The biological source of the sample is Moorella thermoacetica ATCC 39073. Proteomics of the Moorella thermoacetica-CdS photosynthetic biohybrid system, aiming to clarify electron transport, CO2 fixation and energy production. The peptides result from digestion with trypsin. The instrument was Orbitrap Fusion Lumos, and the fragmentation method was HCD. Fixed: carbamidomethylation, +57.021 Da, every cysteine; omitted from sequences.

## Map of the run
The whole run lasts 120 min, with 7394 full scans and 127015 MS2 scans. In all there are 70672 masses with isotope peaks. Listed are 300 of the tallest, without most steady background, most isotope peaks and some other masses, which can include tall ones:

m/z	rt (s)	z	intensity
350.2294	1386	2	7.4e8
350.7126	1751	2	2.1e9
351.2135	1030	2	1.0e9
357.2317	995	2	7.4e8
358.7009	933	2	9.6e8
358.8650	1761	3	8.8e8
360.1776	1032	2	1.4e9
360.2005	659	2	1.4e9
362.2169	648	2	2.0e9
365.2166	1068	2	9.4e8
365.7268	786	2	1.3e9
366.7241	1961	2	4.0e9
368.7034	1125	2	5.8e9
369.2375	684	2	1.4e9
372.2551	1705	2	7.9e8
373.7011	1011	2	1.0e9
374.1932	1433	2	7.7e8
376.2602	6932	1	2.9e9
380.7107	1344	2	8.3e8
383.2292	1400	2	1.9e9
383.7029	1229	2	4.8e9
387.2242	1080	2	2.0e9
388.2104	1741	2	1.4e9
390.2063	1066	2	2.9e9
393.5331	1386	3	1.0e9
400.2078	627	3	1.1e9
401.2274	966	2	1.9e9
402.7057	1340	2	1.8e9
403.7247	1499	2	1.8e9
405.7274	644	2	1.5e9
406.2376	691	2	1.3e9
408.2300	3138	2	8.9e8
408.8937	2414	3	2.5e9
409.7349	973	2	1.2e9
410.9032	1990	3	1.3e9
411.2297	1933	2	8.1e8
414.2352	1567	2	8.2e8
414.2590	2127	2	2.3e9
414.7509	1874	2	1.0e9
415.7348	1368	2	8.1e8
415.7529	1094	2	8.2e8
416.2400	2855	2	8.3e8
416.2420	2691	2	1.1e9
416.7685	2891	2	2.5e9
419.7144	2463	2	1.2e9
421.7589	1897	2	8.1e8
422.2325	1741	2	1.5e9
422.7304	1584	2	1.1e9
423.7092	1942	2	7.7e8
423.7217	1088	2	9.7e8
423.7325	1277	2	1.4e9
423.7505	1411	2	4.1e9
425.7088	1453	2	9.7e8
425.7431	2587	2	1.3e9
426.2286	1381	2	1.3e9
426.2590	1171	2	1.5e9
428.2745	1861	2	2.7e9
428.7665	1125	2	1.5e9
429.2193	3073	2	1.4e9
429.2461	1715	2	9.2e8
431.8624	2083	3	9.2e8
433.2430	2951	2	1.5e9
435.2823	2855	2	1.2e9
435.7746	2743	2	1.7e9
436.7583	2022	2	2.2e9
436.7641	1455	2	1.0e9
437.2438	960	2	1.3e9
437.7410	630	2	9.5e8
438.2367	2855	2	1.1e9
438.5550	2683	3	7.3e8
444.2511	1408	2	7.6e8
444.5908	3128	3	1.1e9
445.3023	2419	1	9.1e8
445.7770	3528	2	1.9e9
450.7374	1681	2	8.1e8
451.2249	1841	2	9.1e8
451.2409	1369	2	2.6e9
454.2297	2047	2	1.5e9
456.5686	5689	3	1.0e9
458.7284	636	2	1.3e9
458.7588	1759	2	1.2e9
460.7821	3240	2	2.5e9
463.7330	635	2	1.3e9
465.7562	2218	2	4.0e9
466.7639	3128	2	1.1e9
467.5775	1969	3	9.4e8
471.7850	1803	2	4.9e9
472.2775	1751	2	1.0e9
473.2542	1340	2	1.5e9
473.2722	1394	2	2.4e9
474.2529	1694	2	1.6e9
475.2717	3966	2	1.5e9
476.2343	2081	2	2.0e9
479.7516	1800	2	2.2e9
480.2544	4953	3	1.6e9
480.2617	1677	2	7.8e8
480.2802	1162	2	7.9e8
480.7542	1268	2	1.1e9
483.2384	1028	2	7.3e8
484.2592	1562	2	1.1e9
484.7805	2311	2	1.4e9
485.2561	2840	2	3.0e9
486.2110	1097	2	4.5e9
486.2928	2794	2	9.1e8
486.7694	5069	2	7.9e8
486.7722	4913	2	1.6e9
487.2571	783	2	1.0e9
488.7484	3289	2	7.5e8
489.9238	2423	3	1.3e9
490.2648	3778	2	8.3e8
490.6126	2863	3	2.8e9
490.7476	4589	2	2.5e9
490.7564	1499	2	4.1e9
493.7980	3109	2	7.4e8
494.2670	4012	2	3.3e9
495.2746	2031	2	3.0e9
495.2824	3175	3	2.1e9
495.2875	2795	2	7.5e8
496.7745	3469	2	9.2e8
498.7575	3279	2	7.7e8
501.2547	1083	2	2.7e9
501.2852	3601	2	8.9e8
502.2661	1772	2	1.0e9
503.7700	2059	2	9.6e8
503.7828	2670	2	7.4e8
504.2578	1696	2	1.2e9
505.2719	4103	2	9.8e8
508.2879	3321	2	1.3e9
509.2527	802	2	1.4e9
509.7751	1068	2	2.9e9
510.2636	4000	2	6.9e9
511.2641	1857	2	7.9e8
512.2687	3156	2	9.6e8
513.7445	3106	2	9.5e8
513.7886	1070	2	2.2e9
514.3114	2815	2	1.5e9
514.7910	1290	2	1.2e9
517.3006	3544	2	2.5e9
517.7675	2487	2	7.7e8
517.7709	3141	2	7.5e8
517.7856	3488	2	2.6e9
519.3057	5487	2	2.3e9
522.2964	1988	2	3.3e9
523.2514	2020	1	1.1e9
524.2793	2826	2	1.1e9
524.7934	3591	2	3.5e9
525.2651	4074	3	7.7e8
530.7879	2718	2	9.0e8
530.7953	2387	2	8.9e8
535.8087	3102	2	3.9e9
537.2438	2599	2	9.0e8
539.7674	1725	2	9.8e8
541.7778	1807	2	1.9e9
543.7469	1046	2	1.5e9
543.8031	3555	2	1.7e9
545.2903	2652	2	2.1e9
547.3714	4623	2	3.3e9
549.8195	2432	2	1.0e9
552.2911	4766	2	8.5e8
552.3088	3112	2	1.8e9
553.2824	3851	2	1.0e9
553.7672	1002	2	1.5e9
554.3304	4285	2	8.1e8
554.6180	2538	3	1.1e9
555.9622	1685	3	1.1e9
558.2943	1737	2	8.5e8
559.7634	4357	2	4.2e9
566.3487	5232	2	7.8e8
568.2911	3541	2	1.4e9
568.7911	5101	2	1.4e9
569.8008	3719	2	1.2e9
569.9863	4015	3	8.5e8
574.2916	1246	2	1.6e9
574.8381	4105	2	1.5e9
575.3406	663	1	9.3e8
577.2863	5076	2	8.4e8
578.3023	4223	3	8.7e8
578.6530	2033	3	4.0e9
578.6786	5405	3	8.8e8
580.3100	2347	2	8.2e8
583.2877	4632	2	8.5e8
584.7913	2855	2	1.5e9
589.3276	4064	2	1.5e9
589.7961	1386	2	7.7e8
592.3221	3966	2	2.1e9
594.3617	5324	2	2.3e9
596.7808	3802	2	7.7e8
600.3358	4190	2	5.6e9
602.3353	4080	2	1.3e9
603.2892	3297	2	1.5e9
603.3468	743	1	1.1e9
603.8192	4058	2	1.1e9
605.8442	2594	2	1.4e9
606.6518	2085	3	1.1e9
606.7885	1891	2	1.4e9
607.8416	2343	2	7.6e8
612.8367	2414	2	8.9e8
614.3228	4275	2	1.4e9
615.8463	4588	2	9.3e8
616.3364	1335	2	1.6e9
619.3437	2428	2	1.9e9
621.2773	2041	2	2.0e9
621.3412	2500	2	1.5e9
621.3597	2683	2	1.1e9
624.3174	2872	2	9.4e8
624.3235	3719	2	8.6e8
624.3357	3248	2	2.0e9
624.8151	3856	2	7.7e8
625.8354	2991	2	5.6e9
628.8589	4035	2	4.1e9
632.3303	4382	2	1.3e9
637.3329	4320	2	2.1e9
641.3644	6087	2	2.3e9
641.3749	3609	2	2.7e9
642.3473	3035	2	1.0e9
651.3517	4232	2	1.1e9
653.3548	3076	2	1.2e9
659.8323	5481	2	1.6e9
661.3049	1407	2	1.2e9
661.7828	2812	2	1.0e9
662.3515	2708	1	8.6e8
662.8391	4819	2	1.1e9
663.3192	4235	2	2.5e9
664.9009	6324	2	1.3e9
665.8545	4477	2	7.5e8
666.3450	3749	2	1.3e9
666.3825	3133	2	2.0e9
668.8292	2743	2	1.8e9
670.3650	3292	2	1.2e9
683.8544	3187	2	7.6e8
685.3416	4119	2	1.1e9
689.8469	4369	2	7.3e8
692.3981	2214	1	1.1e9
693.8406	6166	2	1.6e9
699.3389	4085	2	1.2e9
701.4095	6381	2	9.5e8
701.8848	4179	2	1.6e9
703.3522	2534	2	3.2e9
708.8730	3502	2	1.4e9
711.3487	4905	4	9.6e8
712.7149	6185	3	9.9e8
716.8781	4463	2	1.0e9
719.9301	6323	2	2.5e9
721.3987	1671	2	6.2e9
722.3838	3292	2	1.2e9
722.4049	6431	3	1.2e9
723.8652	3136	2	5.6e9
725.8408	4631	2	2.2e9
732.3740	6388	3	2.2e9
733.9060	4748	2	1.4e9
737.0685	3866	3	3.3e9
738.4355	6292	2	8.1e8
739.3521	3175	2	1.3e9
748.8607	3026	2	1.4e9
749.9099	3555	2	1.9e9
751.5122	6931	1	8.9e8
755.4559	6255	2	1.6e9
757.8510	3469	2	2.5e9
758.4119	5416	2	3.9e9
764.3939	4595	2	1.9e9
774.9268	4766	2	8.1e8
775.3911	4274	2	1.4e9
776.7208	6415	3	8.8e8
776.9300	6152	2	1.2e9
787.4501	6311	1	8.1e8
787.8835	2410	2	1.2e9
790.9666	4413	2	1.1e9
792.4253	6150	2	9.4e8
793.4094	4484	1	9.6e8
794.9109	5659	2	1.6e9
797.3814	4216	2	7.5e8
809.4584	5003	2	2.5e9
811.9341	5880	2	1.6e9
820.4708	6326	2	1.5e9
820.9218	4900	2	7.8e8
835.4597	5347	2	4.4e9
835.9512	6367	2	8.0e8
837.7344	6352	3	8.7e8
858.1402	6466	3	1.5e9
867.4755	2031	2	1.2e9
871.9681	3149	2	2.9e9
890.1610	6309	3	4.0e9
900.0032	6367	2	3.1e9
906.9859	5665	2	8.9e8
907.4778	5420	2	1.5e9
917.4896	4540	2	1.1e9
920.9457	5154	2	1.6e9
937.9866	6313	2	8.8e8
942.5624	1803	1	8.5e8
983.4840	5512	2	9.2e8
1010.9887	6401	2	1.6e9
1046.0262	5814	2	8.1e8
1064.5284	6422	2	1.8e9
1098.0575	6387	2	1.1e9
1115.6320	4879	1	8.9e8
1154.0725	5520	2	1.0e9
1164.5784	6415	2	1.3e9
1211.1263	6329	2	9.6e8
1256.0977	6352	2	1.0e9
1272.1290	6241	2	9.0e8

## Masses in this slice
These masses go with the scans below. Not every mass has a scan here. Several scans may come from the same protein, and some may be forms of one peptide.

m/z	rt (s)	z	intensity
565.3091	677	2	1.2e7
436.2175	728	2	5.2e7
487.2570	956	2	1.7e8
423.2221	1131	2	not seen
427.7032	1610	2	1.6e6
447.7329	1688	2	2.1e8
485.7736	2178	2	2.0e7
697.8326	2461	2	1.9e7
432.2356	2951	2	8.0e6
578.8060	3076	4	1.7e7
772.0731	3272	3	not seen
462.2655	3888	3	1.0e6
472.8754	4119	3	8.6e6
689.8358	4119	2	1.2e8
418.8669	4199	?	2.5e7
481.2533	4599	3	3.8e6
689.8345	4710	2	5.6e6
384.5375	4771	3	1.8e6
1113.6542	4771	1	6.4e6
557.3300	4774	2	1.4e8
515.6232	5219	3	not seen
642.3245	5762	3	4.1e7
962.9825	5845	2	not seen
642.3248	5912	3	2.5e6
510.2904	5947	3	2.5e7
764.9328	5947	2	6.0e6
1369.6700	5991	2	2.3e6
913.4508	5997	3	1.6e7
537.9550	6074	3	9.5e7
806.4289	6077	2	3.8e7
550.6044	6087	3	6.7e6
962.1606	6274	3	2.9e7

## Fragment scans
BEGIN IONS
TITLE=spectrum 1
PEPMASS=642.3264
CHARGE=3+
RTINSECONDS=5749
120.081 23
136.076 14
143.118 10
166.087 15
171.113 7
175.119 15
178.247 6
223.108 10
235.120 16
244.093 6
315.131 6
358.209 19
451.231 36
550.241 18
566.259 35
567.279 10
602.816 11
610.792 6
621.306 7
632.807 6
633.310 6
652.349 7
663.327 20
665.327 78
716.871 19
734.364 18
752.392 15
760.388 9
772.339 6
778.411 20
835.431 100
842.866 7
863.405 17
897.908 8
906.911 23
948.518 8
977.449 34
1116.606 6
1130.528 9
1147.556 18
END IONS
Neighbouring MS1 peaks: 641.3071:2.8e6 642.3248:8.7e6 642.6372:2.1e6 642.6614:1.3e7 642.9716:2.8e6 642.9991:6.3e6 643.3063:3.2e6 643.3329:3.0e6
Peptide: PHWEIAENLGIVDFER
Certainty: 99%
Competing matches: none close
Protein: Serine--tRNA ligase (serS, Q2RMH8)
Assigned peaks:
120.081 → imm(F)
143.118 → int(LG-CO)
171.113 → int(LG)
175.119 → y1
235.120 → b2
244.093 → int(EN)
315.131 → int(AEN)
451.231 → y3
550.241 → b4
566.259 → y4
663.327 → b5
665.327 → y5
734.364 → b6
778.411 → y6
835.431 → y7
863.405 → b7
948.518 → y8
977.449 → b8
1130.528 → b10-NH3
1147.556 → b10

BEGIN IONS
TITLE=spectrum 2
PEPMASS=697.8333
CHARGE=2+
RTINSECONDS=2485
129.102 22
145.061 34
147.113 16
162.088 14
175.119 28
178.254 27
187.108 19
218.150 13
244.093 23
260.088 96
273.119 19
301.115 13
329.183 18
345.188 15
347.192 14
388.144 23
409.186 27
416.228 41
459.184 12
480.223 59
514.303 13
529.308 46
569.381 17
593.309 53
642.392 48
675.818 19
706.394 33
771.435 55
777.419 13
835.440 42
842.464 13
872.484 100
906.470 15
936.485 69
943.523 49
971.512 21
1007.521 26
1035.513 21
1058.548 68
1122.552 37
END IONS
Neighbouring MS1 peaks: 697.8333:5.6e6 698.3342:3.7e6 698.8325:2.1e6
Peptide: SGQDATELIASM(ox)R
Certainty: 99%
Competing matches: none close
Protein: Serine--tRNA ligase (serS, Q2RMH8)
Assigned peaks:
145.061 → b2
175.119 → y1
273.119 → b3
301.115 → int(GQD)
345.188 → y6-NH3(2+)
388.144 → b4
409.186 → y3
416.228 → y4-CH4SO
459.184 → b5
480.223 → y4
529.308 → y5-CH4SO
593.309 → y5
642.392 → y6-CH4SO
706.394 → y6
771.435 → y7-CH4SO
835.440 → y7
872.484 → y8-CH4SO
936.485 → y8
943.523 → y9-CH4SO
1007.521 → y9
1058.548 → y10-CH4SO
1122.552 → y10

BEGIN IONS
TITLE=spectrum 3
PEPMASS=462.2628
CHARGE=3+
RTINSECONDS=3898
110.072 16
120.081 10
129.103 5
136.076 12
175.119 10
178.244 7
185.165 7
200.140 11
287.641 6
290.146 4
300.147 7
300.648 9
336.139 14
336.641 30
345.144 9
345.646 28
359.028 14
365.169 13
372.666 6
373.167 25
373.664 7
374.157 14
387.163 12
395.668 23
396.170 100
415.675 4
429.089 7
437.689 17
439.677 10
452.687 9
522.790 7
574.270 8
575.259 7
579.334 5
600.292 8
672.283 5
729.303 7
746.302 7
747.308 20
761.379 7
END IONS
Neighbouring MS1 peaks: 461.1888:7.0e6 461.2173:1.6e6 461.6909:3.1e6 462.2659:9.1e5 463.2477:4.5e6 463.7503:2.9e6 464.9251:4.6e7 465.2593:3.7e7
Peptide: NLLVEVEGLKN(deam)R
Certainty: 40%
Competing matches: GLGLEGWELRVR - 20%; something else - 40%
More than one sequence is compatible with the scan.
Protein: Serine--tRNA ligase (serS, Q2RMH8), if the peptide is right
Assigned peaks under the best match:
175.119 → y1
200.140 → a2
290.146 → y2
522.790 → y9(2+)
579.334 → y10(2+)

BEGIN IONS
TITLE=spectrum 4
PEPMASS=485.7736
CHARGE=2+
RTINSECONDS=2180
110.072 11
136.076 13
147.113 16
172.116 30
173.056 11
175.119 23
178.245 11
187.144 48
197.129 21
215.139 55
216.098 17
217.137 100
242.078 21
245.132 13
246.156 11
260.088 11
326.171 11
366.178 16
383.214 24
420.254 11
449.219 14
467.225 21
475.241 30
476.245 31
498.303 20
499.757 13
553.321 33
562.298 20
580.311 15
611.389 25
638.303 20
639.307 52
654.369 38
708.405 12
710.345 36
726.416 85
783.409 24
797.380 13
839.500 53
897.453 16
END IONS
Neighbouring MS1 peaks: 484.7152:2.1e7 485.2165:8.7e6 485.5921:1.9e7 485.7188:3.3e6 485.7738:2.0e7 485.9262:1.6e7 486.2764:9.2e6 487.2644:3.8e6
Peptide: MLDLHTIK
Certainty: 99%
Competing matches: none close
Protein: Serine--tRNA ligase (serS, Q2RMH8)
Assigned peaks:
110.072 → imm(H)
147.113 → y1
217.137 → a2
245.132 → b2
366.178 → int(DLH)
420.254 → y7(2+)
467.225 → int(DLHT)
498.303 → y4
611.389 → y5
708.405 → y6-H2O
726.416 → y6
839.500 → y7

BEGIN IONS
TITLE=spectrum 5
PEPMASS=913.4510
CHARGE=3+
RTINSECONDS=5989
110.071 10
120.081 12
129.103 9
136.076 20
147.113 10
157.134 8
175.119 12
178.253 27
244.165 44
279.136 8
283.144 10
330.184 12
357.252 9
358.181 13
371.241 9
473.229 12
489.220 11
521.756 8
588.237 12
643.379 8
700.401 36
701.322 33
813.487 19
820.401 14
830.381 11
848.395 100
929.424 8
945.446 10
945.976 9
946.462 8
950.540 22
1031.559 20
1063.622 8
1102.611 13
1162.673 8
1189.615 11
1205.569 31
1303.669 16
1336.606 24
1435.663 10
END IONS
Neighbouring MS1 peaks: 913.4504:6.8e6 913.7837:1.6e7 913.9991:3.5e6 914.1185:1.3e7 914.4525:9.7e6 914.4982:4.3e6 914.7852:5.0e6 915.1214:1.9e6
Peptide: HGYTEIFPPYMVNSASMLGTGQLPK
Certainty: 99%
Competing matches: none close
Protein: Serine--tRNA ligase (serS, Q2RMH8)
Assigned peaks:
110.071 → imm(H)
120.081 → imm(F)
129.103 → y1-H2O
136.076 → imm(Y)
147.113 → y1
244.165 → y2
357.252 → y3
473.229 → b8(2+)
489.220 → int(PPYM)
521.756 → b9(2+)
588.237 → b5
643.379 → y6
700.401 → y7
701.322 → b6
813.487 → y8
820.401 → a7
830.381 → b7-H2O
848.395 → b7
945.446 → b8
945.976 → y18(2+)
1031.559 → y10
1102.611 → y11
1189.615 → y12
1205.569 → b10
1303.669 → y13
1336.606 → b11
1435.663 → b12

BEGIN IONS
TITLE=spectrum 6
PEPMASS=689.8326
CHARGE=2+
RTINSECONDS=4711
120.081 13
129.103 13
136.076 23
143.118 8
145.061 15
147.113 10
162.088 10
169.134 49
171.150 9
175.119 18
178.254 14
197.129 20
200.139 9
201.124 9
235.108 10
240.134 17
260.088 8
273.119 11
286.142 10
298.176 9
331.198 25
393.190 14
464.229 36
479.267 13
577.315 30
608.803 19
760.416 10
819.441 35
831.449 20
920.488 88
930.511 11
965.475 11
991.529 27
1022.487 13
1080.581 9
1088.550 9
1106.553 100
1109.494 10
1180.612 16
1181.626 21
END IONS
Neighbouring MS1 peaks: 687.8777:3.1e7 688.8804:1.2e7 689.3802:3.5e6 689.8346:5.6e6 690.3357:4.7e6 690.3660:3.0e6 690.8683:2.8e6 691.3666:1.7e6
Against scan 2, this peptide measures about 16.00 Da lighter. The peaks in common include scan 2's b2, b3 and y1. Shifted by that mass: scan 2's y3 to 393.190, y4 to 464.229, y5 to 577.315, y7 to 819.441, y8 to 920.488.
Peptide: SGQDATELIASMR
Certainty: 90%
Competing matches: none close
Protein: Serine--tRNA ligase (serS, Q2RMH8)
Assigned peaks:
145.061 → b2
175.119 → y1
273.119 → b3
393.190 → y3
464.229 → y4
577.315 → y5
608.803 → y11-H2O(2+)
819.441 → y7
920.488 → y8
991.529 → y9
1088.550 → y10-H2O
1106.553 → y10
Likely co-fragmented peptide: DGIYVAGVFQGPR (2+), giving b3 286.142, y7 760.416, y8 831.449, y9 930.511

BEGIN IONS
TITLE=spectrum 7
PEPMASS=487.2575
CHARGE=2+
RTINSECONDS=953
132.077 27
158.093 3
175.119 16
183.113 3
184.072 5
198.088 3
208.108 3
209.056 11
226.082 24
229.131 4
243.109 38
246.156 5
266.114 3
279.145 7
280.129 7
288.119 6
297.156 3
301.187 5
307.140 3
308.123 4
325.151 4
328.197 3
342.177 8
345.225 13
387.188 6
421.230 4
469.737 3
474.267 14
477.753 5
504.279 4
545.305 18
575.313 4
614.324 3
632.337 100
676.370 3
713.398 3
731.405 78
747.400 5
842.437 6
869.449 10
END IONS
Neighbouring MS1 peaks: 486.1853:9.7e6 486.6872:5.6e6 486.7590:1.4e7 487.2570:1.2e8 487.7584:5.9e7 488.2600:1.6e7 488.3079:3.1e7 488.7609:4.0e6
Peptide: NQVSAEVAR
Certainty: 99%
Competing matches: none close
Protein: Serine--tRNA ligase (serS, Q2RMH8)
Assigned peaks:
158.093 → y1-NH3
175.119 → y1
226.082 → b2-NH3
229.131 → y2-NH3
243.109 → b2
246.156 → y2
288.119 → int(SAE)
325.151 → b3-NH3
328.197 → y3-NH3
342.177 → b3
345.225 → y3
387.188 → int(VSAE)
421.230 → y8-H2O(2+)
474.267 → y4
545.305 → y5
614.324 → y6-H2O
632.337 → y6
713.398 → y7-H2O
731.405 → y7
842.437 → y8-NH3
Likely co-fragmented peptide: QPATASIER (2+), giving b3 297.156, y4 504.279, y5 575.313, y7 747.400

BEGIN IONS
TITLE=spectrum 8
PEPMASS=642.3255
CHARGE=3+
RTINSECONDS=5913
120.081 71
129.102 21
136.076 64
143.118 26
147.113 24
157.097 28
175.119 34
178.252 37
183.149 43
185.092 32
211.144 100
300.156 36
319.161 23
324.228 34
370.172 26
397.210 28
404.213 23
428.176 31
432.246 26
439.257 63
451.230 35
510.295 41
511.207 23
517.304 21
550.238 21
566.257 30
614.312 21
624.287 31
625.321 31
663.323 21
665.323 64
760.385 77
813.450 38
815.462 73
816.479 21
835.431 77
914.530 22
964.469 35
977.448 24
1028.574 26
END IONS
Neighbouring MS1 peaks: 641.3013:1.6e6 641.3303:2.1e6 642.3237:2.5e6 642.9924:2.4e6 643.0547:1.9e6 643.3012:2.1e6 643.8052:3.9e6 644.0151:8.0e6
Same precursor as scan 1, but 3 min later. The peaks in common include scan 1's b4, b5, b8, y1, y3, y4, y5 and y7.
Peptide: PHWEIAENLGIVDFER
Certainty: 99%
Competing matches: none close
Protein: Serine--tRNA ligase (serS, Q2RMH8)
Assigned peaks:
120.081 → imm(F)
175.119 → y1
451.230 → y3
550.238 → b4
566.257 → y4
663.323 → b5
665.323 → y5
835.431 → y7
977.448 → b8

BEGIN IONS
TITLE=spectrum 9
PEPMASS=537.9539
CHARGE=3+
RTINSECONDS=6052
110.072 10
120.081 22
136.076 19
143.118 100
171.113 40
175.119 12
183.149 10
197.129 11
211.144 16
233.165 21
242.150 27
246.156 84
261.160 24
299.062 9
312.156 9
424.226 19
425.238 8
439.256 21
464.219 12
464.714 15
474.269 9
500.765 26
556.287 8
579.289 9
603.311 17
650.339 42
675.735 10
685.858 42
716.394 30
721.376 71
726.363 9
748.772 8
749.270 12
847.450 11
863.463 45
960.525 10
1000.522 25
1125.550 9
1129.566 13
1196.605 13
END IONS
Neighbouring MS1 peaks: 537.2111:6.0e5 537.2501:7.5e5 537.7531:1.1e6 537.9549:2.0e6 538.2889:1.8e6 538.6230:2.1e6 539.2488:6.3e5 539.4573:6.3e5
Peptide: GLAAGLEHFLELDAR
Certainty: 99%
Competing matches: none close
Protein: Serine--tRNA ligase (serS, Q2RMH8)
Assigned peaks:
110.072 → imm(H)
120.081 → imm(F)
143.118 → a2
171.113 → b2
175.119 → y1
233.165 → int(FL-CO)
242.150 → b3
246.156 → y2
261.160 → int(FL)
474.269 → y4
500.765 → y8(2+)
603.311 → y5
650.339 → y11(2+)
685.858 → y12(2+)
716.394 → y6
721.376 → y13(2+)
863.463 → y7
1000.522 → y8
1129.566 → y9

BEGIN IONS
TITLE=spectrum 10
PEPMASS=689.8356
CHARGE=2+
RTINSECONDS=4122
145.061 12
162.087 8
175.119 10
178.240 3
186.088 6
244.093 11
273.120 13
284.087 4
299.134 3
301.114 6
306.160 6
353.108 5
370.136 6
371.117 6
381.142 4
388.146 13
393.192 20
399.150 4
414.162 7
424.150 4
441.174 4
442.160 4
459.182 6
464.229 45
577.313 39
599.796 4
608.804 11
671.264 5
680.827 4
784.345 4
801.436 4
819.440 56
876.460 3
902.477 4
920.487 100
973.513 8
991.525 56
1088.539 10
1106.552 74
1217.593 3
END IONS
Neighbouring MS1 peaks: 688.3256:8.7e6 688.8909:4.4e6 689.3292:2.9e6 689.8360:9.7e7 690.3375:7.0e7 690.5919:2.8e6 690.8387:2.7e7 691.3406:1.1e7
The same precursor as scan 6, but 10 min earlier. Shared peaks include that scan's y1, y3, y4, y5, y7, y8, y9 and y10.
Peptide: SGQDATELIASMR
Certainty: 99%
Competing matches: none close
Protein: Serine--tRNA ligase (serS, Q2RMH8)
Assigned peaks:
145.061 → b2
175.119 → y1
186.088 → int(GQ)
244.093 → int(QD)
273.120 → b3
301.114 → int(GQD)
306.160 → y2
370.136 → b4-H2O
371.117 → b4-NH3
388.146 → b4
393.192 → y3
441.174 → b5-H2O
442.160 → b5-NH3
459.182 → b5
464.229 → y4
577.313 → y5
608.804 → y11-H2O(2+)
671.264 → b7-H2O
680.827 → prec-H2O(2+)
784.345 → b8-H2O
801.436 → y7-H2O
819.440 → y7
902.477 → y8-H2O
920.487 → y8
973.513 → y9-H2O
991.525 → y9
1088.539 → y10-H2O
1106.552 → y10
1217.593 → y11-NH3

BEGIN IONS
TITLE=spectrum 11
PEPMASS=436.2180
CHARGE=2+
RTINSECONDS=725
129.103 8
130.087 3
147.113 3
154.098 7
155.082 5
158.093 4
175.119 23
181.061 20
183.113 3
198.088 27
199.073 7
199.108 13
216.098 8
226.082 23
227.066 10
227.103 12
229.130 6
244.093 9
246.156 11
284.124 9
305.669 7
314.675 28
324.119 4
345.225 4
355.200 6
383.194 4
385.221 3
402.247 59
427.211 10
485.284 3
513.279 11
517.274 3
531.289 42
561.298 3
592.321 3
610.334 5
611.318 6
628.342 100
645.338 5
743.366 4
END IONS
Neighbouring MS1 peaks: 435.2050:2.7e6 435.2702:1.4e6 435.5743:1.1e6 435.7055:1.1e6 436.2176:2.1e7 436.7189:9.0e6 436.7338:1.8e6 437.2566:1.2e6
Peptide: QDPEGVAR
Certainty: 99%
Competing matches: none close
Protein: Serine--tRNA ligase (serS, Q2RMH8)
Assigned peaks:
158.093 → y1-NH3
175.119 → y1
199.108 → int(PE-CO)
216.098 → a2
226.082 → b2-H2O
227.066 → b2-NH3
227.103 → int(PE)
229.130 → y2-NH3
244.093 → b2
246.156 → y2
284.124 → int(PEG)
305.669 → y6-H2O(2+)
314.675 → y6(2+)
324.119 → b3-NH3
345.225 → y3
383.194 → int(PEGV)
385.221 → y4-NH3
402.247 → y4
427.211 → prec-H2O(2+)
513.279 → y5-H2O
531.289 → y5
610.334 → y6-H2O
611.318 → y6-NH3
628.342 → y6
743.366 → y7

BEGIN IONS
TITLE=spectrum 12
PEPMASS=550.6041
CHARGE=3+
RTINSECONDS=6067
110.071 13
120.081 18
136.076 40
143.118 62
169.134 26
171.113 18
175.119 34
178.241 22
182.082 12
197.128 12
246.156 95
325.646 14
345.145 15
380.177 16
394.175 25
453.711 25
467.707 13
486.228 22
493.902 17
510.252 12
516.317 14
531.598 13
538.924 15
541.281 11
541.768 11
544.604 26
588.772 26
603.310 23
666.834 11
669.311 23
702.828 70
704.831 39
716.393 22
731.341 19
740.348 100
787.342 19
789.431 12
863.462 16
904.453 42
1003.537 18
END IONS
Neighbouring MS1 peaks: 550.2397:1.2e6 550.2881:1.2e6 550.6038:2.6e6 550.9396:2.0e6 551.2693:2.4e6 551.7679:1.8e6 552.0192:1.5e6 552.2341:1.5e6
Against scan 9, the neutral mass is about 37.95 Da heavier. Shared peaks include that scan's b2, y1, y2, y5, y6 and y7. Shifted by that mass, divided by the ion's charge: that scan's y11(2+) to 669.311, y12(2+) to 704.831, y13(2+) to 740.348.
Peptide: GLAAGLEHFLELDAR with a calcium ion in place of two protons (+37.947 Da); the site is not settled
Certainty: 90%
Competing matches: none close
Protein: Serine--tRNA ligase (serS, Q2RMH8)
Assigned peaks:
110.071 → imm(H)
120.081 → imm(F)
143.118 → a2
171.113 → b2
175.119 → y1
246.156 → y2
394.175 → b8(2+)
467.707 → b9(2+)
493.902 → y13(3+)
531.598 → y14(3+)
544.604 → prec-H2O(3+)
588.772 → b11(2+)
603.310 → y5
669.311 → y11(2+)
702.828 → b13(2+)
704.831 → y12(2+)
716.393 → y6
731.341 → y13-H2O(2+)
740.348 → y13(2+)
787.342 → b8
863.462 → y7

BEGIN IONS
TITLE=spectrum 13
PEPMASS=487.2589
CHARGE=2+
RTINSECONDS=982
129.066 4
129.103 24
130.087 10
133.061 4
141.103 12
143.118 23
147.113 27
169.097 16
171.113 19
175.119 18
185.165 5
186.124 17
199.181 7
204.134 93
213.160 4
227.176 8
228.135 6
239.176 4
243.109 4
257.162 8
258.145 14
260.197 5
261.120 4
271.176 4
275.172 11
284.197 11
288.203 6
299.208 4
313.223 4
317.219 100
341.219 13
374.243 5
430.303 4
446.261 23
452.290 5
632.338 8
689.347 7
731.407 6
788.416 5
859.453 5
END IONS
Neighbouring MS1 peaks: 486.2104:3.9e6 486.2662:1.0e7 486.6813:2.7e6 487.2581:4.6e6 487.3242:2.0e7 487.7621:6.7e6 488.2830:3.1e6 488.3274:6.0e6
Same precursor as scan 7 and at about the same time. Shared peaks include scan 7's b2, y1, y6 and y7.
Peptide: NQVSAEVAR
Certainty: 85%
Competing matches: something else - 15%
Protein: Serine--tRNA ligase (serS, Q2RMH8)
Assigned peaks:
175.119 → y1
243.109 → b2
632.338 → y6
731.407 → y7

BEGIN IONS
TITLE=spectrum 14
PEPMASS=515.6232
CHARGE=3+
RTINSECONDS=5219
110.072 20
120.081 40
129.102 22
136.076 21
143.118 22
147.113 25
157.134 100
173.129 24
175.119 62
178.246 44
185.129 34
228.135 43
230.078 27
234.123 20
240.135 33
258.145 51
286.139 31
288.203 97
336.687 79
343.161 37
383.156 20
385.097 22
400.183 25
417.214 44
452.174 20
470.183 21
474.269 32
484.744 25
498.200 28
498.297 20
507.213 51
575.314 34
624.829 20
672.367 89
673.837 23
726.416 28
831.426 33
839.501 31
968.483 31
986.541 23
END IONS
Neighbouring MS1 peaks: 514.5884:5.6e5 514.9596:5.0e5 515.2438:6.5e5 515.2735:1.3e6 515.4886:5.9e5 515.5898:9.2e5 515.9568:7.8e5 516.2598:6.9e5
Compared with scan 4, this peptide measures about 574.32 Da heavier. Shared peaks include scan 4's y1, y6 and y7.
Peptide: ALINFM(ox)LDLHTIK
Certainty: 99%
Competing matches: none close
Protein: Serine--tRNA ligase (serS, Q2RMH8)
Assigned peaks:
110.072 → imm(H)
120.081 → imm(F)
129.102 → y1-H2O
147.113 → y1
157.134 → a2
185.129 → b2
726.416 → y6
839.501 → y7
986.541 → y8

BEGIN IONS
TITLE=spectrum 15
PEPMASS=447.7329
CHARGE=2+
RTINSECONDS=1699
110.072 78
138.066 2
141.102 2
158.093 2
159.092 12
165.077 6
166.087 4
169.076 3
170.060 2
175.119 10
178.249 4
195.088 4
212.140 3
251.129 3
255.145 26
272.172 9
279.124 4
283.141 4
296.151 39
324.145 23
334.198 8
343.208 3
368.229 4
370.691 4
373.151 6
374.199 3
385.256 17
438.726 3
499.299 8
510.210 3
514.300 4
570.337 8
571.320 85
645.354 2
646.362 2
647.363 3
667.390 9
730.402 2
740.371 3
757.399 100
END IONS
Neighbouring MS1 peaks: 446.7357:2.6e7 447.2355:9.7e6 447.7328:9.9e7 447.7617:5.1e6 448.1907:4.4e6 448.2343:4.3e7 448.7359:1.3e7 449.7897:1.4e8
Peptide: HWGELPR
Certainty: 99%
Competing matches: none close
Protein: Serine--tRNA ligase (serS, Q2RMH8)
Assigned peaks:
110.072 → imm(H)
158.093 → y1-NH3
159.092 → imm(W)
175.119 → y1
255.145 → y2-NH3
272.172 → y2
296.151 → a2
324.145 → b2
368.229 → y3-NH3
370.691 → y6-NH3(2+)
373.151 → int(WGE)
385.256 → y3
438.726 → prec-H2O(2+)
510.210 → b4
514.300 → y4
571.320 → y5
740.371 → y6-NH3
757.399 → y6
Likely co-fragmented peptide: GGLPAGVPAR (2+), giving y3 343.208, y5 499.299, y6 570.337, y7 667.390

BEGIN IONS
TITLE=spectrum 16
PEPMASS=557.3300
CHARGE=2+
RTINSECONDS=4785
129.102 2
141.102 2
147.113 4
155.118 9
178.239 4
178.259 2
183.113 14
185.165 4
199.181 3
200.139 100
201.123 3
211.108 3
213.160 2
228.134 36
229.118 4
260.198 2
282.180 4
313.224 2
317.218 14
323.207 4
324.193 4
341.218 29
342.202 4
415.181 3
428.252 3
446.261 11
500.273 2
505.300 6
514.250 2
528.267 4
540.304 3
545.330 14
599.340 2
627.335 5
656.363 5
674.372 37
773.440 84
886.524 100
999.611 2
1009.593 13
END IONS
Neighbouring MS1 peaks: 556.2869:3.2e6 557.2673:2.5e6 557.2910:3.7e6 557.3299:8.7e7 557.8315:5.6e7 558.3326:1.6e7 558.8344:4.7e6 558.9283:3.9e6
Peptide: NLLVEVEGLK
Certainty: 99%
Competing matches: none close
Protein: Serine--tRNA ligase (serS, Q2RMH8)
Assigned peaks:
129.102 → y1-H2O
147.113 → y1
185.165 → int(LV-CO)
200.139 → a2
201.123 → int(VE-CO)
211.108 → b2-NH3
213.160 → int(LV)
228.134 → b2
229.118 → int(VE)
260.198 → y2
313.224 → a3
317.218 → y3
323.207 → b3-H2O
324.193 → b3-NH3
341.218 → b3
342.202 → int(LVE)
415.181 → int(EVEG)
428.252 → y4-H2O
446.261 → y4
545.330 → y5
656.363 → y6-H2O
674.372 → y6
773.440 → y7
886.524 → y8
999.611 → y9

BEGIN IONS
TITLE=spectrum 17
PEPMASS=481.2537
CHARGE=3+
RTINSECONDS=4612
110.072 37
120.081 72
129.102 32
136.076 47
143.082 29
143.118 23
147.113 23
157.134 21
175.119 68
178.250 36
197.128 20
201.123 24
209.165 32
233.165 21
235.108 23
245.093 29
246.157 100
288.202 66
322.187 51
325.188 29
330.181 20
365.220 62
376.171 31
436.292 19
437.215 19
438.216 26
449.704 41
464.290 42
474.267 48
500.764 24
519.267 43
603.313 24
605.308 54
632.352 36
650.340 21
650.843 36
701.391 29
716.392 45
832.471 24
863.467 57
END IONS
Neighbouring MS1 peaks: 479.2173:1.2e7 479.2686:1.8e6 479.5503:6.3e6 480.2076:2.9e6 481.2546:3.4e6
Relative to scan 9, this peptide measures about 170.10 Da lighter. The peaks in common include scan 9's y1, y2, y4, y5, y6, y7, y8(2+) and y11(2+).
Peptide: AAGLEHFLELDAR
Certainty: 99%
Competing matches: none close
Protein: Serine--tRNA ligase (serS, Q2RMH8)
Assigned peaks:
110.072 → imm(H)
120.081 → imm(F)
143.082 → b2
175.119 → y1
246.157 → y2
437.215 → int(GLEH)
474.267 → y4
500.764 → y8(2+)
603.313 → y5
650.340 → y11(2+)
716.392 → y6
863.467 → y7

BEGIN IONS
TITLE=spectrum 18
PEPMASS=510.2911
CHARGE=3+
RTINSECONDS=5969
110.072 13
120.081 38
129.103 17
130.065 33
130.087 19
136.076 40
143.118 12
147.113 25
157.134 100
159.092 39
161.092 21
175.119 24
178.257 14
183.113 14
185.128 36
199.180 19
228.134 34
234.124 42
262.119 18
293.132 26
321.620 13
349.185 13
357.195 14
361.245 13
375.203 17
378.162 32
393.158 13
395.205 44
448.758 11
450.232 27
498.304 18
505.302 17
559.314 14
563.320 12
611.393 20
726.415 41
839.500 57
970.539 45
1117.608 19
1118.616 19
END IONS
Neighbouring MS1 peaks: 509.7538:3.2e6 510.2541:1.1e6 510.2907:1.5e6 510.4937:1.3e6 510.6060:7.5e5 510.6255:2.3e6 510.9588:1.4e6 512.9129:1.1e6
Compared with scan 14, the neutral mass is about 16.00 Da lighter. Recurring here: scan 14's b2, y1, y6 and y7. Shifted by that mass: that scan's y8 to 970.539.
Peptide: ALINFMLDLHTIK
Certainty: 99%
Competing matches: none close
Protein: Serine--tRNA ligase (serS, Q2RMH8)
Assigned peaks:
110.072 → imm(H)
120.081 → imm(F)
129.103 → y1-H2O
130.087 → y1-NH3
147.113 → y1
157.134 → a2
185.128 → b2
228.134 → int(IN)
234.124 → int(NF-CO)
262.119 → int(NF)
361.245 → y3
375.203 → int(INF)
393.158 → int(NFM)
498.304 → y4
611.393 → y5
726.415 → y6
839.500 → y7
970.539 → y8
1117.608 → y9
1118.616 → y9 iso1

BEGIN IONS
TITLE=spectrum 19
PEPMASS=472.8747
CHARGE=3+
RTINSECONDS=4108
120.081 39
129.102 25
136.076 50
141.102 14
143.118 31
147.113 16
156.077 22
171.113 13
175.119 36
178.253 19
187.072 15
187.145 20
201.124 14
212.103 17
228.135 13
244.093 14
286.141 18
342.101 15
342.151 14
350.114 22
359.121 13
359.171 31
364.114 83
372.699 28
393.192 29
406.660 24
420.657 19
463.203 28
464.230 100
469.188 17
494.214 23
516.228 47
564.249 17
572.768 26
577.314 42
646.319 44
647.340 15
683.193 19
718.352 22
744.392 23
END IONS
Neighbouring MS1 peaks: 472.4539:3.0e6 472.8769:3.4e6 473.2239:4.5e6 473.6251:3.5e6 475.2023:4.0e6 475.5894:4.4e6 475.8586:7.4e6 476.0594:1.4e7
Peptide: SGQDATELIASMR with a calcium ion in place of two protons (+37.947 Da); the site is not settled
Certainty: 40%
Competing matches: something else - 60%
Protein: Serine--tRNA ligase (serS, Q2RMH8), if the peptide is right
Assigned peaks:
175.119 → y1
393.192 → y3
464.230 → y4
564.249 → y10-NH3(2+)
577.314 → y5

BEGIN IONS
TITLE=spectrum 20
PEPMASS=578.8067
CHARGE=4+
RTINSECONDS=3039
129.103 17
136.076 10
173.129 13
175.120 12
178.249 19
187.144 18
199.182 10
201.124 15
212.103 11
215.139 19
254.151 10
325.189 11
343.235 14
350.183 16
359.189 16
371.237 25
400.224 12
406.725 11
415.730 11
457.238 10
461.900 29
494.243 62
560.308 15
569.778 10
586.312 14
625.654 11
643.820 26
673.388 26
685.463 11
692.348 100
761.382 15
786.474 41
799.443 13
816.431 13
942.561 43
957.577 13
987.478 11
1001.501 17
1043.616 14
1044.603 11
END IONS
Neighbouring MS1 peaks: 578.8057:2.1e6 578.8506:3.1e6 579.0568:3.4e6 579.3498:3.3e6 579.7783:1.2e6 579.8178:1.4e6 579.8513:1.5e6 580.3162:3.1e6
Peptide: LPNIPHASVPDGLSDADNKPVR
Certainty: 90%
Competing matches: none close
Protein: Serine--tRNA ligase (serS, Q2RMH8)
Assigned peaks:
175.120 → y1
325.189 → b3
371.237 → y3
400.224 → y7(2+)
406.725 → b8-H2O(2+)
415.730 → b8(2+)
461.900 → y13(3+)
586.312 → y11(2+)
625.654 → y18(3+)
643.820 → y12(2+)
692.348 → y13(2+)
799.443 → y7
1001.501 → y9
Likely co-fragmented peptide: ITGVILADQVK (2+), giving b2 215.139, y5 560.308, y6 673.388, y7 786.474, y9 942.561, y10 1043.616

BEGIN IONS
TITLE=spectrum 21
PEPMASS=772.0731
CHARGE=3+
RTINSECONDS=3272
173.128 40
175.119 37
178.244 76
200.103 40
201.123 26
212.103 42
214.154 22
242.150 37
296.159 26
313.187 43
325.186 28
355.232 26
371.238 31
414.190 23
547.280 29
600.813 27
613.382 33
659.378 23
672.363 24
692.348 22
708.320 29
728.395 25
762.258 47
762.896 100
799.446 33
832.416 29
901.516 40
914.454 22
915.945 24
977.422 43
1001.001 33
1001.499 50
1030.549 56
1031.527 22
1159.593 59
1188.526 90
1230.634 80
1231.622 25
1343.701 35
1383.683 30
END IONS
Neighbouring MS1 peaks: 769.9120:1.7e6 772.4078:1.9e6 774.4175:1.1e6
Peptide: LPNIPHASVPDGLSDADNKPVR isolated at M+2
Certainty: 90%
Competing matches: none close
Protein: Serine--tRNA ligase (serS, Q2RMH8)
Assigned peaks:
175.119 → y1
325.186 → b3
371.238 → y3
613.382 → y5
692.348 → y13(2+)
728.395 → y6
799.446 → y7
914.454 → y8
1001.499 → y9
1383.683 → y13

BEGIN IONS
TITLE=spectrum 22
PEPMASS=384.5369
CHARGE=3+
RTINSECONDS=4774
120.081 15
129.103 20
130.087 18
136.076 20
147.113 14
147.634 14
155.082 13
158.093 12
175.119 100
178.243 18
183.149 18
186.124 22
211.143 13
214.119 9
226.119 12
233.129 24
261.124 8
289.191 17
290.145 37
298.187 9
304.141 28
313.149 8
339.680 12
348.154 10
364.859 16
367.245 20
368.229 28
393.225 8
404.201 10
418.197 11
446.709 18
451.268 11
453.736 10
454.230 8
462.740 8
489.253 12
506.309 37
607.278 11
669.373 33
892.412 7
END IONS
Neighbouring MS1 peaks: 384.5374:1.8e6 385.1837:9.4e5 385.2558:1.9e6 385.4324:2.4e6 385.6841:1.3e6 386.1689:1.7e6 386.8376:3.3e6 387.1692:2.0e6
Peptide: NLLVEVEGLK, carrying a calcium ion in place of two protons (+37.947 Da) at an undetermined site
Certainty: 40%
Competing matches: something else - 60%
Protein: Serine--tRNA ligase (serS, Q2RMH8), if the peptide is right
Assigned peaks:
129.103 → y1-H2O
130.087 → y1-NH3
147.113 → y1
348.154 → y6-NH3(2+)
453.736 → y8-H2O(2+)
454.230 → y8-NH3(2+)
462.740 → y8(2+)
607.278 → b5
892.412 → b8

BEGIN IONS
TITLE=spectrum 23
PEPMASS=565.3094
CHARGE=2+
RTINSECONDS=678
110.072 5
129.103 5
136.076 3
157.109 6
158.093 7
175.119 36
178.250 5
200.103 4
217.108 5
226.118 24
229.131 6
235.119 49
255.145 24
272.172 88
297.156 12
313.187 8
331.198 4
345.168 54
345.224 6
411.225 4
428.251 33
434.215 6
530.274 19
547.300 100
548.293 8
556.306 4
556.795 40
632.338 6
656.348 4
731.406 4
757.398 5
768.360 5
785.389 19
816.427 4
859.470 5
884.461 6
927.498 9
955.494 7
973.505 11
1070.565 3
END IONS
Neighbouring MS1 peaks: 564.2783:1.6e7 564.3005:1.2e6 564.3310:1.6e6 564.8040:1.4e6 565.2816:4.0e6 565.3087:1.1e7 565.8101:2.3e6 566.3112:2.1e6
Relative to scan 13, this peptide measures about 156.10 Da heavier. Shared peaks include that scan's y1, y6 and y7.
Peptide: RNQVSAEVAR
Certainty: 99%
Competing matches: none close
Protein: Serine--tRNA ligase (serS, Q2RMH8)
Assigned peaks:
157.109 → y1-H2O
158.093 → y1-NH3
175.119 → y1
229.131 → y2-NH3
345.224 → y3
434.215 → b8-NH3(2+)
556.306 → prec-H2O(2+)
556.795 → prec-NH3(2+)
632.338 → y6
656.348 → b6
731.406 → y7
757.398 → a7
768.360 → b7-NH3
785.389 → b7
859.470 → y8
884.461 → b8
927.498 → a9
955.494 → b9
973.505 → y9

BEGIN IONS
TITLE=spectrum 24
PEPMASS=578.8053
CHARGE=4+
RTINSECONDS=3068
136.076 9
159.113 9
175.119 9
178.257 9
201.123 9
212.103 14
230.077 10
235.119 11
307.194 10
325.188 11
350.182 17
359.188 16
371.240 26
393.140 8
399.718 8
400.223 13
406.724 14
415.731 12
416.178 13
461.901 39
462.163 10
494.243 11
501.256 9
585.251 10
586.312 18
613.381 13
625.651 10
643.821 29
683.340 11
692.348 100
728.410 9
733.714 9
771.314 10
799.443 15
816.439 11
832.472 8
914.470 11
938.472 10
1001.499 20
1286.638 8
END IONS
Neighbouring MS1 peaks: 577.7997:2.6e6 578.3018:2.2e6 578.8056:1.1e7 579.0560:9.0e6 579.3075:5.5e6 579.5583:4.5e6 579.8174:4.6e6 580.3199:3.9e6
Same precursor as scan 20 and at about the same time. The peaks in common include that scan's y7, y7(2+), y9, y11(2+), y12(2+), y13(2+), y13(3+) and y18(3+).
Peptide: LPNIPHASVPDGLSDADNKPVR
Certainty: 99%
Competing matches: none close
Protein: Serine--tRNA ligase (serS, Q2RMH8)
Assigned peaks:
175.119 → y1
201.123 → int(LS)
212.103 → int(PN)
230.077 → int(DN)
235.119 → int(PH)
307.194 → y5(2+)
325.188 → b3
371.240 → y3
400.223 → y7(2+)
406.724 → b8-H2O(2+)
415.731 → b8(2+)
461.901 → y13(3+)
501.256 → y9(2+)
585.251 → int(PDGLSD)
586.312 → y11(2+)
613.381 → y5
625.651 → y18(3+)
643.821 → y12(2+)
683.340 → y13-H2O(2+)
692.348 → y13(2+)
728.410 → y6
733.714 → y21(3+)
799.443 → y7
914.470 → y8
1001.499 → y9
1286.638 → y12

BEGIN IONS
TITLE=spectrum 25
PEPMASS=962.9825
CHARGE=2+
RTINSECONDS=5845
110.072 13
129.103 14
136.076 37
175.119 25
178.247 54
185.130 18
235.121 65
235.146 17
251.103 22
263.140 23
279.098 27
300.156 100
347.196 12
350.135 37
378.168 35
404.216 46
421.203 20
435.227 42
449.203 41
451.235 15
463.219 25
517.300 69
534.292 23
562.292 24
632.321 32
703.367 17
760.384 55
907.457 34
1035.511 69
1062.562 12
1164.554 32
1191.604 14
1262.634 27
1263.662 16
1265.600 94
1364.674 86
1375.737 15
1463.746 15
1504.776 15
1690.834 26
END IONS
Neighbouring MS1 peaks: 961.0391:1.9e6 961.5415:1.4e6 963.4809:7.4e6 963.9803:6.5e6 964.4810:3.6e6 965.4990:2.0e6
The same neutral mass as scan 1, in a different charge state, but 2 min later. Shared peaks include that scan's b2, y1 and y3.
Peptide: PHWEIAENLGIVDFER
Certainty: 99%
Competing matches: none close
Protein: Serine--tRNA ligase (serS, Q2RMH8)
Assigned peaks:
110.072 → imm(H)
175.119 → y1
235.121 → b2
421.203 → b3
451.235 → y3
760.384 → y6-H2O
1062.562 → y9
1191.604 → y10
1262.634 → y11
1375.737 → y12
1504.776 → y13
1690.834 → y14

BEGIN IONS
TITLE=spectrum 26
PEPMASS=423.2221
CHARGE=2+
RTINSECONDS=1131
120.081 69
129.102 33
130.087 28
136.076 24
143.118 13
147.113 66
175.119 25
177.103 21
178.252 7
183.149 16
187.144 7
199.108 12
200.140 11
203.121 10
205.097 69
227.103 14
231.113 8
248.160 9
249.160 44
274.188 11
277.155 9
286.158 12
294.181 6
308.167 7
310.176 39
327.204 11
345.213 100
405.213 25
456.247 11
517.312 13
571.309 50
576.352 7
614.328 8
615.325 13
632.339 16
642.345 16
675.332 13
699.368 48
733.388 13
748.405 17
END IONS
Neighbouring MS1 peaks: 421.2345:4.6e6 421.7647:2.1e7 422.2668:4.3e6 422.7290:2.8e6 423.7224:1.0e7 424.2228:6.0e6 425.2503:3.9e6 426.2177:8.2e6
Peptide: AVEEELR
Certainty: 35%
Competing matches: something else - 65%
Protein: Serine--tRNA ligase (serS, Q2RMH8), if the peptide is right
Assigned peaks:
143.118 → a2
175.119 → y1
675.332 → y5
Likely co-fragmented peptide: FGAPEPTK (2+), giving y1 147.113, b2 205.097, y2 248.160, y3 345.213, y5 571.309, y6 642.345, y7 699.368

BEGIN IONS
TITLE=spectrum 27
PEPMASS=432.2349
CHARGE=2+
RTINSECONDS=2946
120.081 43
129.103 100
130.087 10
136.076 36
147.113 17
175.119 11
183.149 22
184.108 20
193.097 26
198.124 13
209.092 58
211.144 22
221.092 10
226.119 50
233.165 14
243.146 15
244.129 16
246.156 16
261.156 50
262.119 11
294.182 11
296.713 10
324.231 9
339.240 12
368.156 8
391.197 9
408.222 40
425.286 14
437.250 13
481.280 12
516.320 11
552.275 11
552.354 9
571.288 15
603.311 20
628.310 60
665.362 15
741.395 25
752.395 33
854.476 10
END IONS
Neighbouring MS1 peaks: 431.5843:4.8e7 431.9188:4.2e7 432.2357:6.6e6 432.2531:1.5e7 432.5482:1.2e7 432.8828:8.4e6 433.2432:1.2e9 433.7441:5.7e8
Relative to scan 17, the neutral mass is about 578.28 Da lighter. Shared peaks include scan 17's y1, y2 and y5.
Peptide: FLELDAR
Certainty: 85%
Competing matches: something else - 15%
Protein: Serine--tRNA ligase (serS, Q2RMH8)
Assigned peaks:
120.081 → imm(F)
175.119 → y1
233.165 → a2
243.146 → b2-H2O
246.156 → y2
261.156 → b2
603.311 → y5

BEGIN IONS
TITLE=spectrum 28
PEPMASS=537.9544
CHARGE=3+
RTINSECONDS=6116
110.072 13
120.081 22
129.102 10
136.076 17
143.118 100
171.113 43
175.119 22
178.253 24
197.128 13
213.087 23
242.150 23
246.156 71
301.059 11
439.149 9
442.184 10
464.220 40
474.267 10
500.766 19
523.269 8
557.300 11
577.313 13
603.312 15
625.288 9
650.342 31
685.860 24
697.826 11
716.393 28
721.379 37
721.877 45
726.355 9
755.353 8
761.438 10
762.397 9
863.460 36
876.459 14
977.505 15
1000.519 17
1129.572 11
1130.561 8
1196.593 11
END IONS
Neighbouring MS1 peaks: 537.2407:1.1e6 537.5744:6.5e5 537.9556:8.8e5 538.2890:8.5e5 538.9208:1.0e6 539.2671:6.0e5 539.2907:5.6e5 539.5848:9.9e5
Same precursor as scan 9. The peaks in common include scan 9's y6, y7, y8, y8(2+), y9, y11(2+), y12(2+) and y13(2+).
Peptide: GLAAGLEHFLELDAR
Certainty: 99%
Competing matches: none close
Protein: Serine--tRNA ligase (serS, Q2RMH8)
Assigned peaks:
110.072 → imm(H)
120.081 → imm(F)
143.118 → a2
171.113 → b2
175.119 → y1
242.150 → b3
246.156 → y2
474.267 → y4
500.766 → y8(2+)
603.312 → y5
650.342 → y11(2+)
685.860 → y12(2+)
716.393 → y6
721.379 → y13(2+)
721.877 → y13(2+) iso1
863.460 → y7
1000.519 → y8
1129.572 → y9

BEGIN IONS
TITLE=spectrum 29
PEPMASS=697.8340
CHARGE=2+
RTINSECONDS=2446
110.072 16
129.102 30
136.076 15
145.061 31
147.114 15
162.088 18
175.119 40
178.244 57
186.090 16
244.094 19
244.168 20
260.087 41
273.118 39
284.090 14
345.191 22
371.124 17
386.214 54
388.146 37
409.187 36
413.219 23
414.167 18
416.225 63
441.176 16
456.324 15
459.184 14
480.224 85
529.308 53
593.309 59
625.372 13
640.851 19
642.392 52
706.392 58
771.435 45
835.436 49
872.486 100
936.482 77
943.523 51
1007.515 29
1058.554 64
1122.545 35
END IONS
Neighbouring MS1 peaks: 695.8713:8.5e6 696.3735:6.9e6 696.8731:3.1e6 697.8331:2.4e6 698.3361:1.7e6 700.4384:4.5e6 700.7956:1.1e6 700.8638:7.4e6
Same precursor as scan 2. Recurring here: scan 2's y3, y4, y5, y6, y7, y8, y9 and y10.
Peptide: SGQDATELIASM(ox)R
Certainty: 99%
Competing matches: none close
Protein: Serine--tRNA ligase (serS, Q2RMH8)
Assigned peaks:
145.061 → b2
175.119 → y1
244.094 → int(QD)
273.118 → b3
371.124 → b4-NH3
388.146 → b4
409.187 → y3
416.225 → y4-CH4SO
441.176 → b5-H2O
459.184 → b5
480.224 → y4
529.308 → y5-CH4SO
593.309 → y5
642.392 → y6-CH4SO
706.392 → y6
771.435 → y7-CH4SO
835.436 → y7
872.486 → y8-CH4SO
936.482 → y8
943.523 → y9-CH4SO
1007.515 → y9
1058.554 → y10-CH4SO
1122.545 → y10

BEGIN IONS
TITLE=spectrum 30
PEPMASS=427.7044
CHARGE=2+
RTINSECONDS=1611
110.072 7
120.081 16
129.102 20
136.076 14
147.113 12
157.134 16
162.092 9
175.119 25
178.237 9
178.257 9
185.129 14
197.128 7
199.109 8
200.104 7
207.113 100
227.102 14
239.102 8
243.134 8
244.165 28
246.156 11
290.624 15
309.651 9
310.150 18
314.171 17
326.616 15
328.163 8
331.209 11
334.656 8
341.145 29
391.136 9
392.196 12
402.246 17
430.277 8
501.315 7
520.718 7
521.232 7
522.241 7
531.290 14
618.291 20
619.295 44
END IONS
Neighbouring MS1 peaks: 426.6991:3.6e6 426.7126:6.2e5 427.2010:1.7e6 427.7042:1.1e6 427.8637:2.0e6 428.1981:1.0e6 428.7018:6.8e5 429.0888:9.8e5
Compared with scan 11, the neutral mass is about 17.03 Da lighter. Shared peaks include scan 11's y1, y2, y4 and y5.
Peptide: (pyro)-QDPEGVAR
Certainty: 90%
Competing matches: none close
Protein: Serine--tRNA ligase (serS, Q2RMH8)
Assigned peaks:
175.119 → y1
246.156 → y2
402.246 → y4
531.290 → y5

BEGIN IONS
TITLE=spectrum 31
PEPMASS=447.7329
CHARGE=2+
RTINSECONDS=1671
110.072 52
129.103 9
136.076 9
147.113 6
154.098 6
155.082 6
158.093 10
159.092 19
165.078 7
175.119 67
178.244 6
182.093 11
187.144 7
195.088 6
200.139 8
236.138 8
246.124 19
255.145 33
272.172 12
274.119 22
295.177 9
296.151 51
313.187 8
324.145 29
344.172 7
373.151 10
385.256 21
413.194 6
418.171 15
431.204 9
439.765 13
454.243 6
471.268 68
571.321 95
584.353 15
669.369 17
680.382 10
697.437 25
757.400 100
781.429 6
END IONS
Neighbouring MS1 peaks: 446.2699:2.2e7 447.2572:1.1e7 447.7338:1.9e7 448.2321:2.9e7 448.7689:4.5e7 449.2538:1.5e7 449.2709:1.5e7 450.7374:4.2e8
The same precursor as scan 15 and at about the same time. Shared peaks include that scan's b2, y1, y2, y3, y5 and y6.
Peptide: HWGELPR
Certainty: 99%
Competing matches: none close
Protein: Serine--tRNA ligase (serS, Q2RMH8)
Assigned peaks:
110.072 → imm(H)
158.093 → y1-NH3
159.092 → imm(W)
175.119 → y1
255.145 → y2-NH3
272.172 → y2
296.151 → a2
324.145 → b2
373.151 → int(WGE)
385.256 → y3
571.321 → y5
757.400 → y6

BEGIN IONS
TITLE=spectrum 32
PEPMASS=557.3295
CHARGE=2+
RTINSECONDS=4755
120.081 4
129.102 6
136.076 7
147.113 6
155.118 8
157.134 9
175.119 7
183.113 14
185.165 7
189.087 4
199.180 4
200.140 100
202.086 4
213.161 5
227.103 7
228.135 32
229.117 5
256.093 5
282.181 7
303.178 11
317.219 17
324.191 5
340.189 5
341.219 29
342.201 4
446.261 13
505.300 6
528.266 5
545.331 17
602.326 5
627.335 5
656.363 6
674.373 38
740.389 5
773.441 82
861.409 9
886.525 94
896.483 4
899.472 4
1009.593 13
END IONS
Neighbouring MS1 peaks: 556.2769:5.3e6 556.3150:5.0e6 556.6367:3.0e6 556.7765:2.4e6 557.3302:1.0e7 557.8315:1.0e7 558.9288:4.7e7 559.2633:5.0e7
Same precursor as scan 16. Recurring here: scan 16's b3, y1, y3, y4, y5, y6, y7 and y8.
Peptide: NLLVEVEGLK
Certainty: 99%
Competing matches: none close
Protein: Serine--tRNA ligase (serS, Q2RMH8)
Assigned peaks:
129.102 → y1-H2O
147.113 → y1
185.165 → int(LV-CO)
200.140 → a2
213.161 → int(LV)
228.135 → b2
229.117 → int(VE)
317.219 → y3
324.191 → b3-NH3
341.219 → b3
342.201 → int(LVE)
446.261 → y4
545.331 → y5
656.363 → y6-H2O
674.373 → y6
773.441 → y7
886.525 → y8

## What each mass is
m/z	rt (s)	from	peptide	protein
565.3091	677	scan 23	RNQVSAEVAR	serS
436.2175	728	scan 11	QDPEGVAR	serS
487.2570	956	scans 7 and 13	NQVSAEVAR	serS
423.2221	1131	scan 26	AVEEELR (only a guess)	serS, if the peptide is right
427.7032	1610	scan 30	(pyro)-QDPEGVAR	serS
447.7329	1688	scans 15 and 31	HWGELPR	serS
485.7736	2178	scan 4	MLDLHTIK	serS
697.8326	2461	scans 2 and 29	SGQDATELIASM(ox)R	serS
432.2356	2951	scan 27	FLELDAR	serS
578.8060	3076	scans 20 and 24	LPNIPHASVPDGLSDADNKPVR	serS
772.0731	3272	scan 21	LPNIPHASVPDGLSDADNKPVR isolated at M+2	serS
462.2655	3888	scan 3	NLLVEVEGLKN(deam)R (only a guess)	serS, if the peptide is right
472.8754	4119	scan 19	SGQDATELIASMR with a calcium ion in place of two protons (+37.947 Da) (unlocalised) (only a guess)	serS, if the peptide is right
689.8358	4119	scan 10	SGQDATELIASMR	serS
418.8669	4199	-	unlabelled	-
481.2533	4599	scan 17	AAGLEHFLELDAR	serS
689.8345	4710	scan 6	SGQDATELIASMR	serS
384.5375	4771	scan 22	NLLVEVEGLK with a calcium ion in place of two protons (+37.947 Da) (unlocalised) (only a guess)	serS, if the peptide is right
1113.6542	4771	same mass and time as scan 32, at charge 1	NLLVEVEGLK	serS
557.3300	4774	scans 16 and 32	NLLVEVEGLK	serS
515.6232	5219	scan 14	ALINFM(ox)LDLHTIK	serS
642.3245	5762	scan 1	PHWEIAENLGIVDFER	serS
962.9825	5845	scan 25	PHWEIAENLGIVDFER	serS
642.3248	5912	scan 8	PHWEIAENLGIVDFER	serS
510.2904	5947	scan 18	ALINFMLDLHTIK	serS
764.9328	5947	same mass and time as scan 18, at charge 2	ALINFMLDLHTIK	serS
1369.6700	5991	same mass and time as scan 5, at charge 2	HGYTEIFPPYMVNSASMLGTGQLPK	serS
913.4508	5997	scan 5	HGYTEIFPPYMVNSASMLGTGQLPK	serS
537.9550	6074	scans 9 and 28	GLAAGLEHFLELDAR	serS
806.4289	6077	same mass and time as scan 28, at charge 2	GLAAGLEHFLELDAR	serS
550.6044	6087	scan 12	GLAAGLEHFLELDAR plus a calcium ion in place of two protons (+37.947 Da), site not determined	serS
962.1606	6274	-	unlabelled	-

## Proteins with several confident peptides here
- Scans 1, 2, 4, 5, 6, 7, 8, 9, 10, 11, 12, 13, 14, 15, 16, 17, 18, 20, 21, 23, 24, 25, 27, 28, 29, 30, 31 and 32: 14 peptides of Serine--tRNA ligase (serS, Q2RMH8). These scans cover residues 9-16, 22-36, 39-48, 51-60, 64-76, 103-131, 138-153 and 175-212 of its 427 residues. Scans 3, 19, 22 and 26 may belong here too.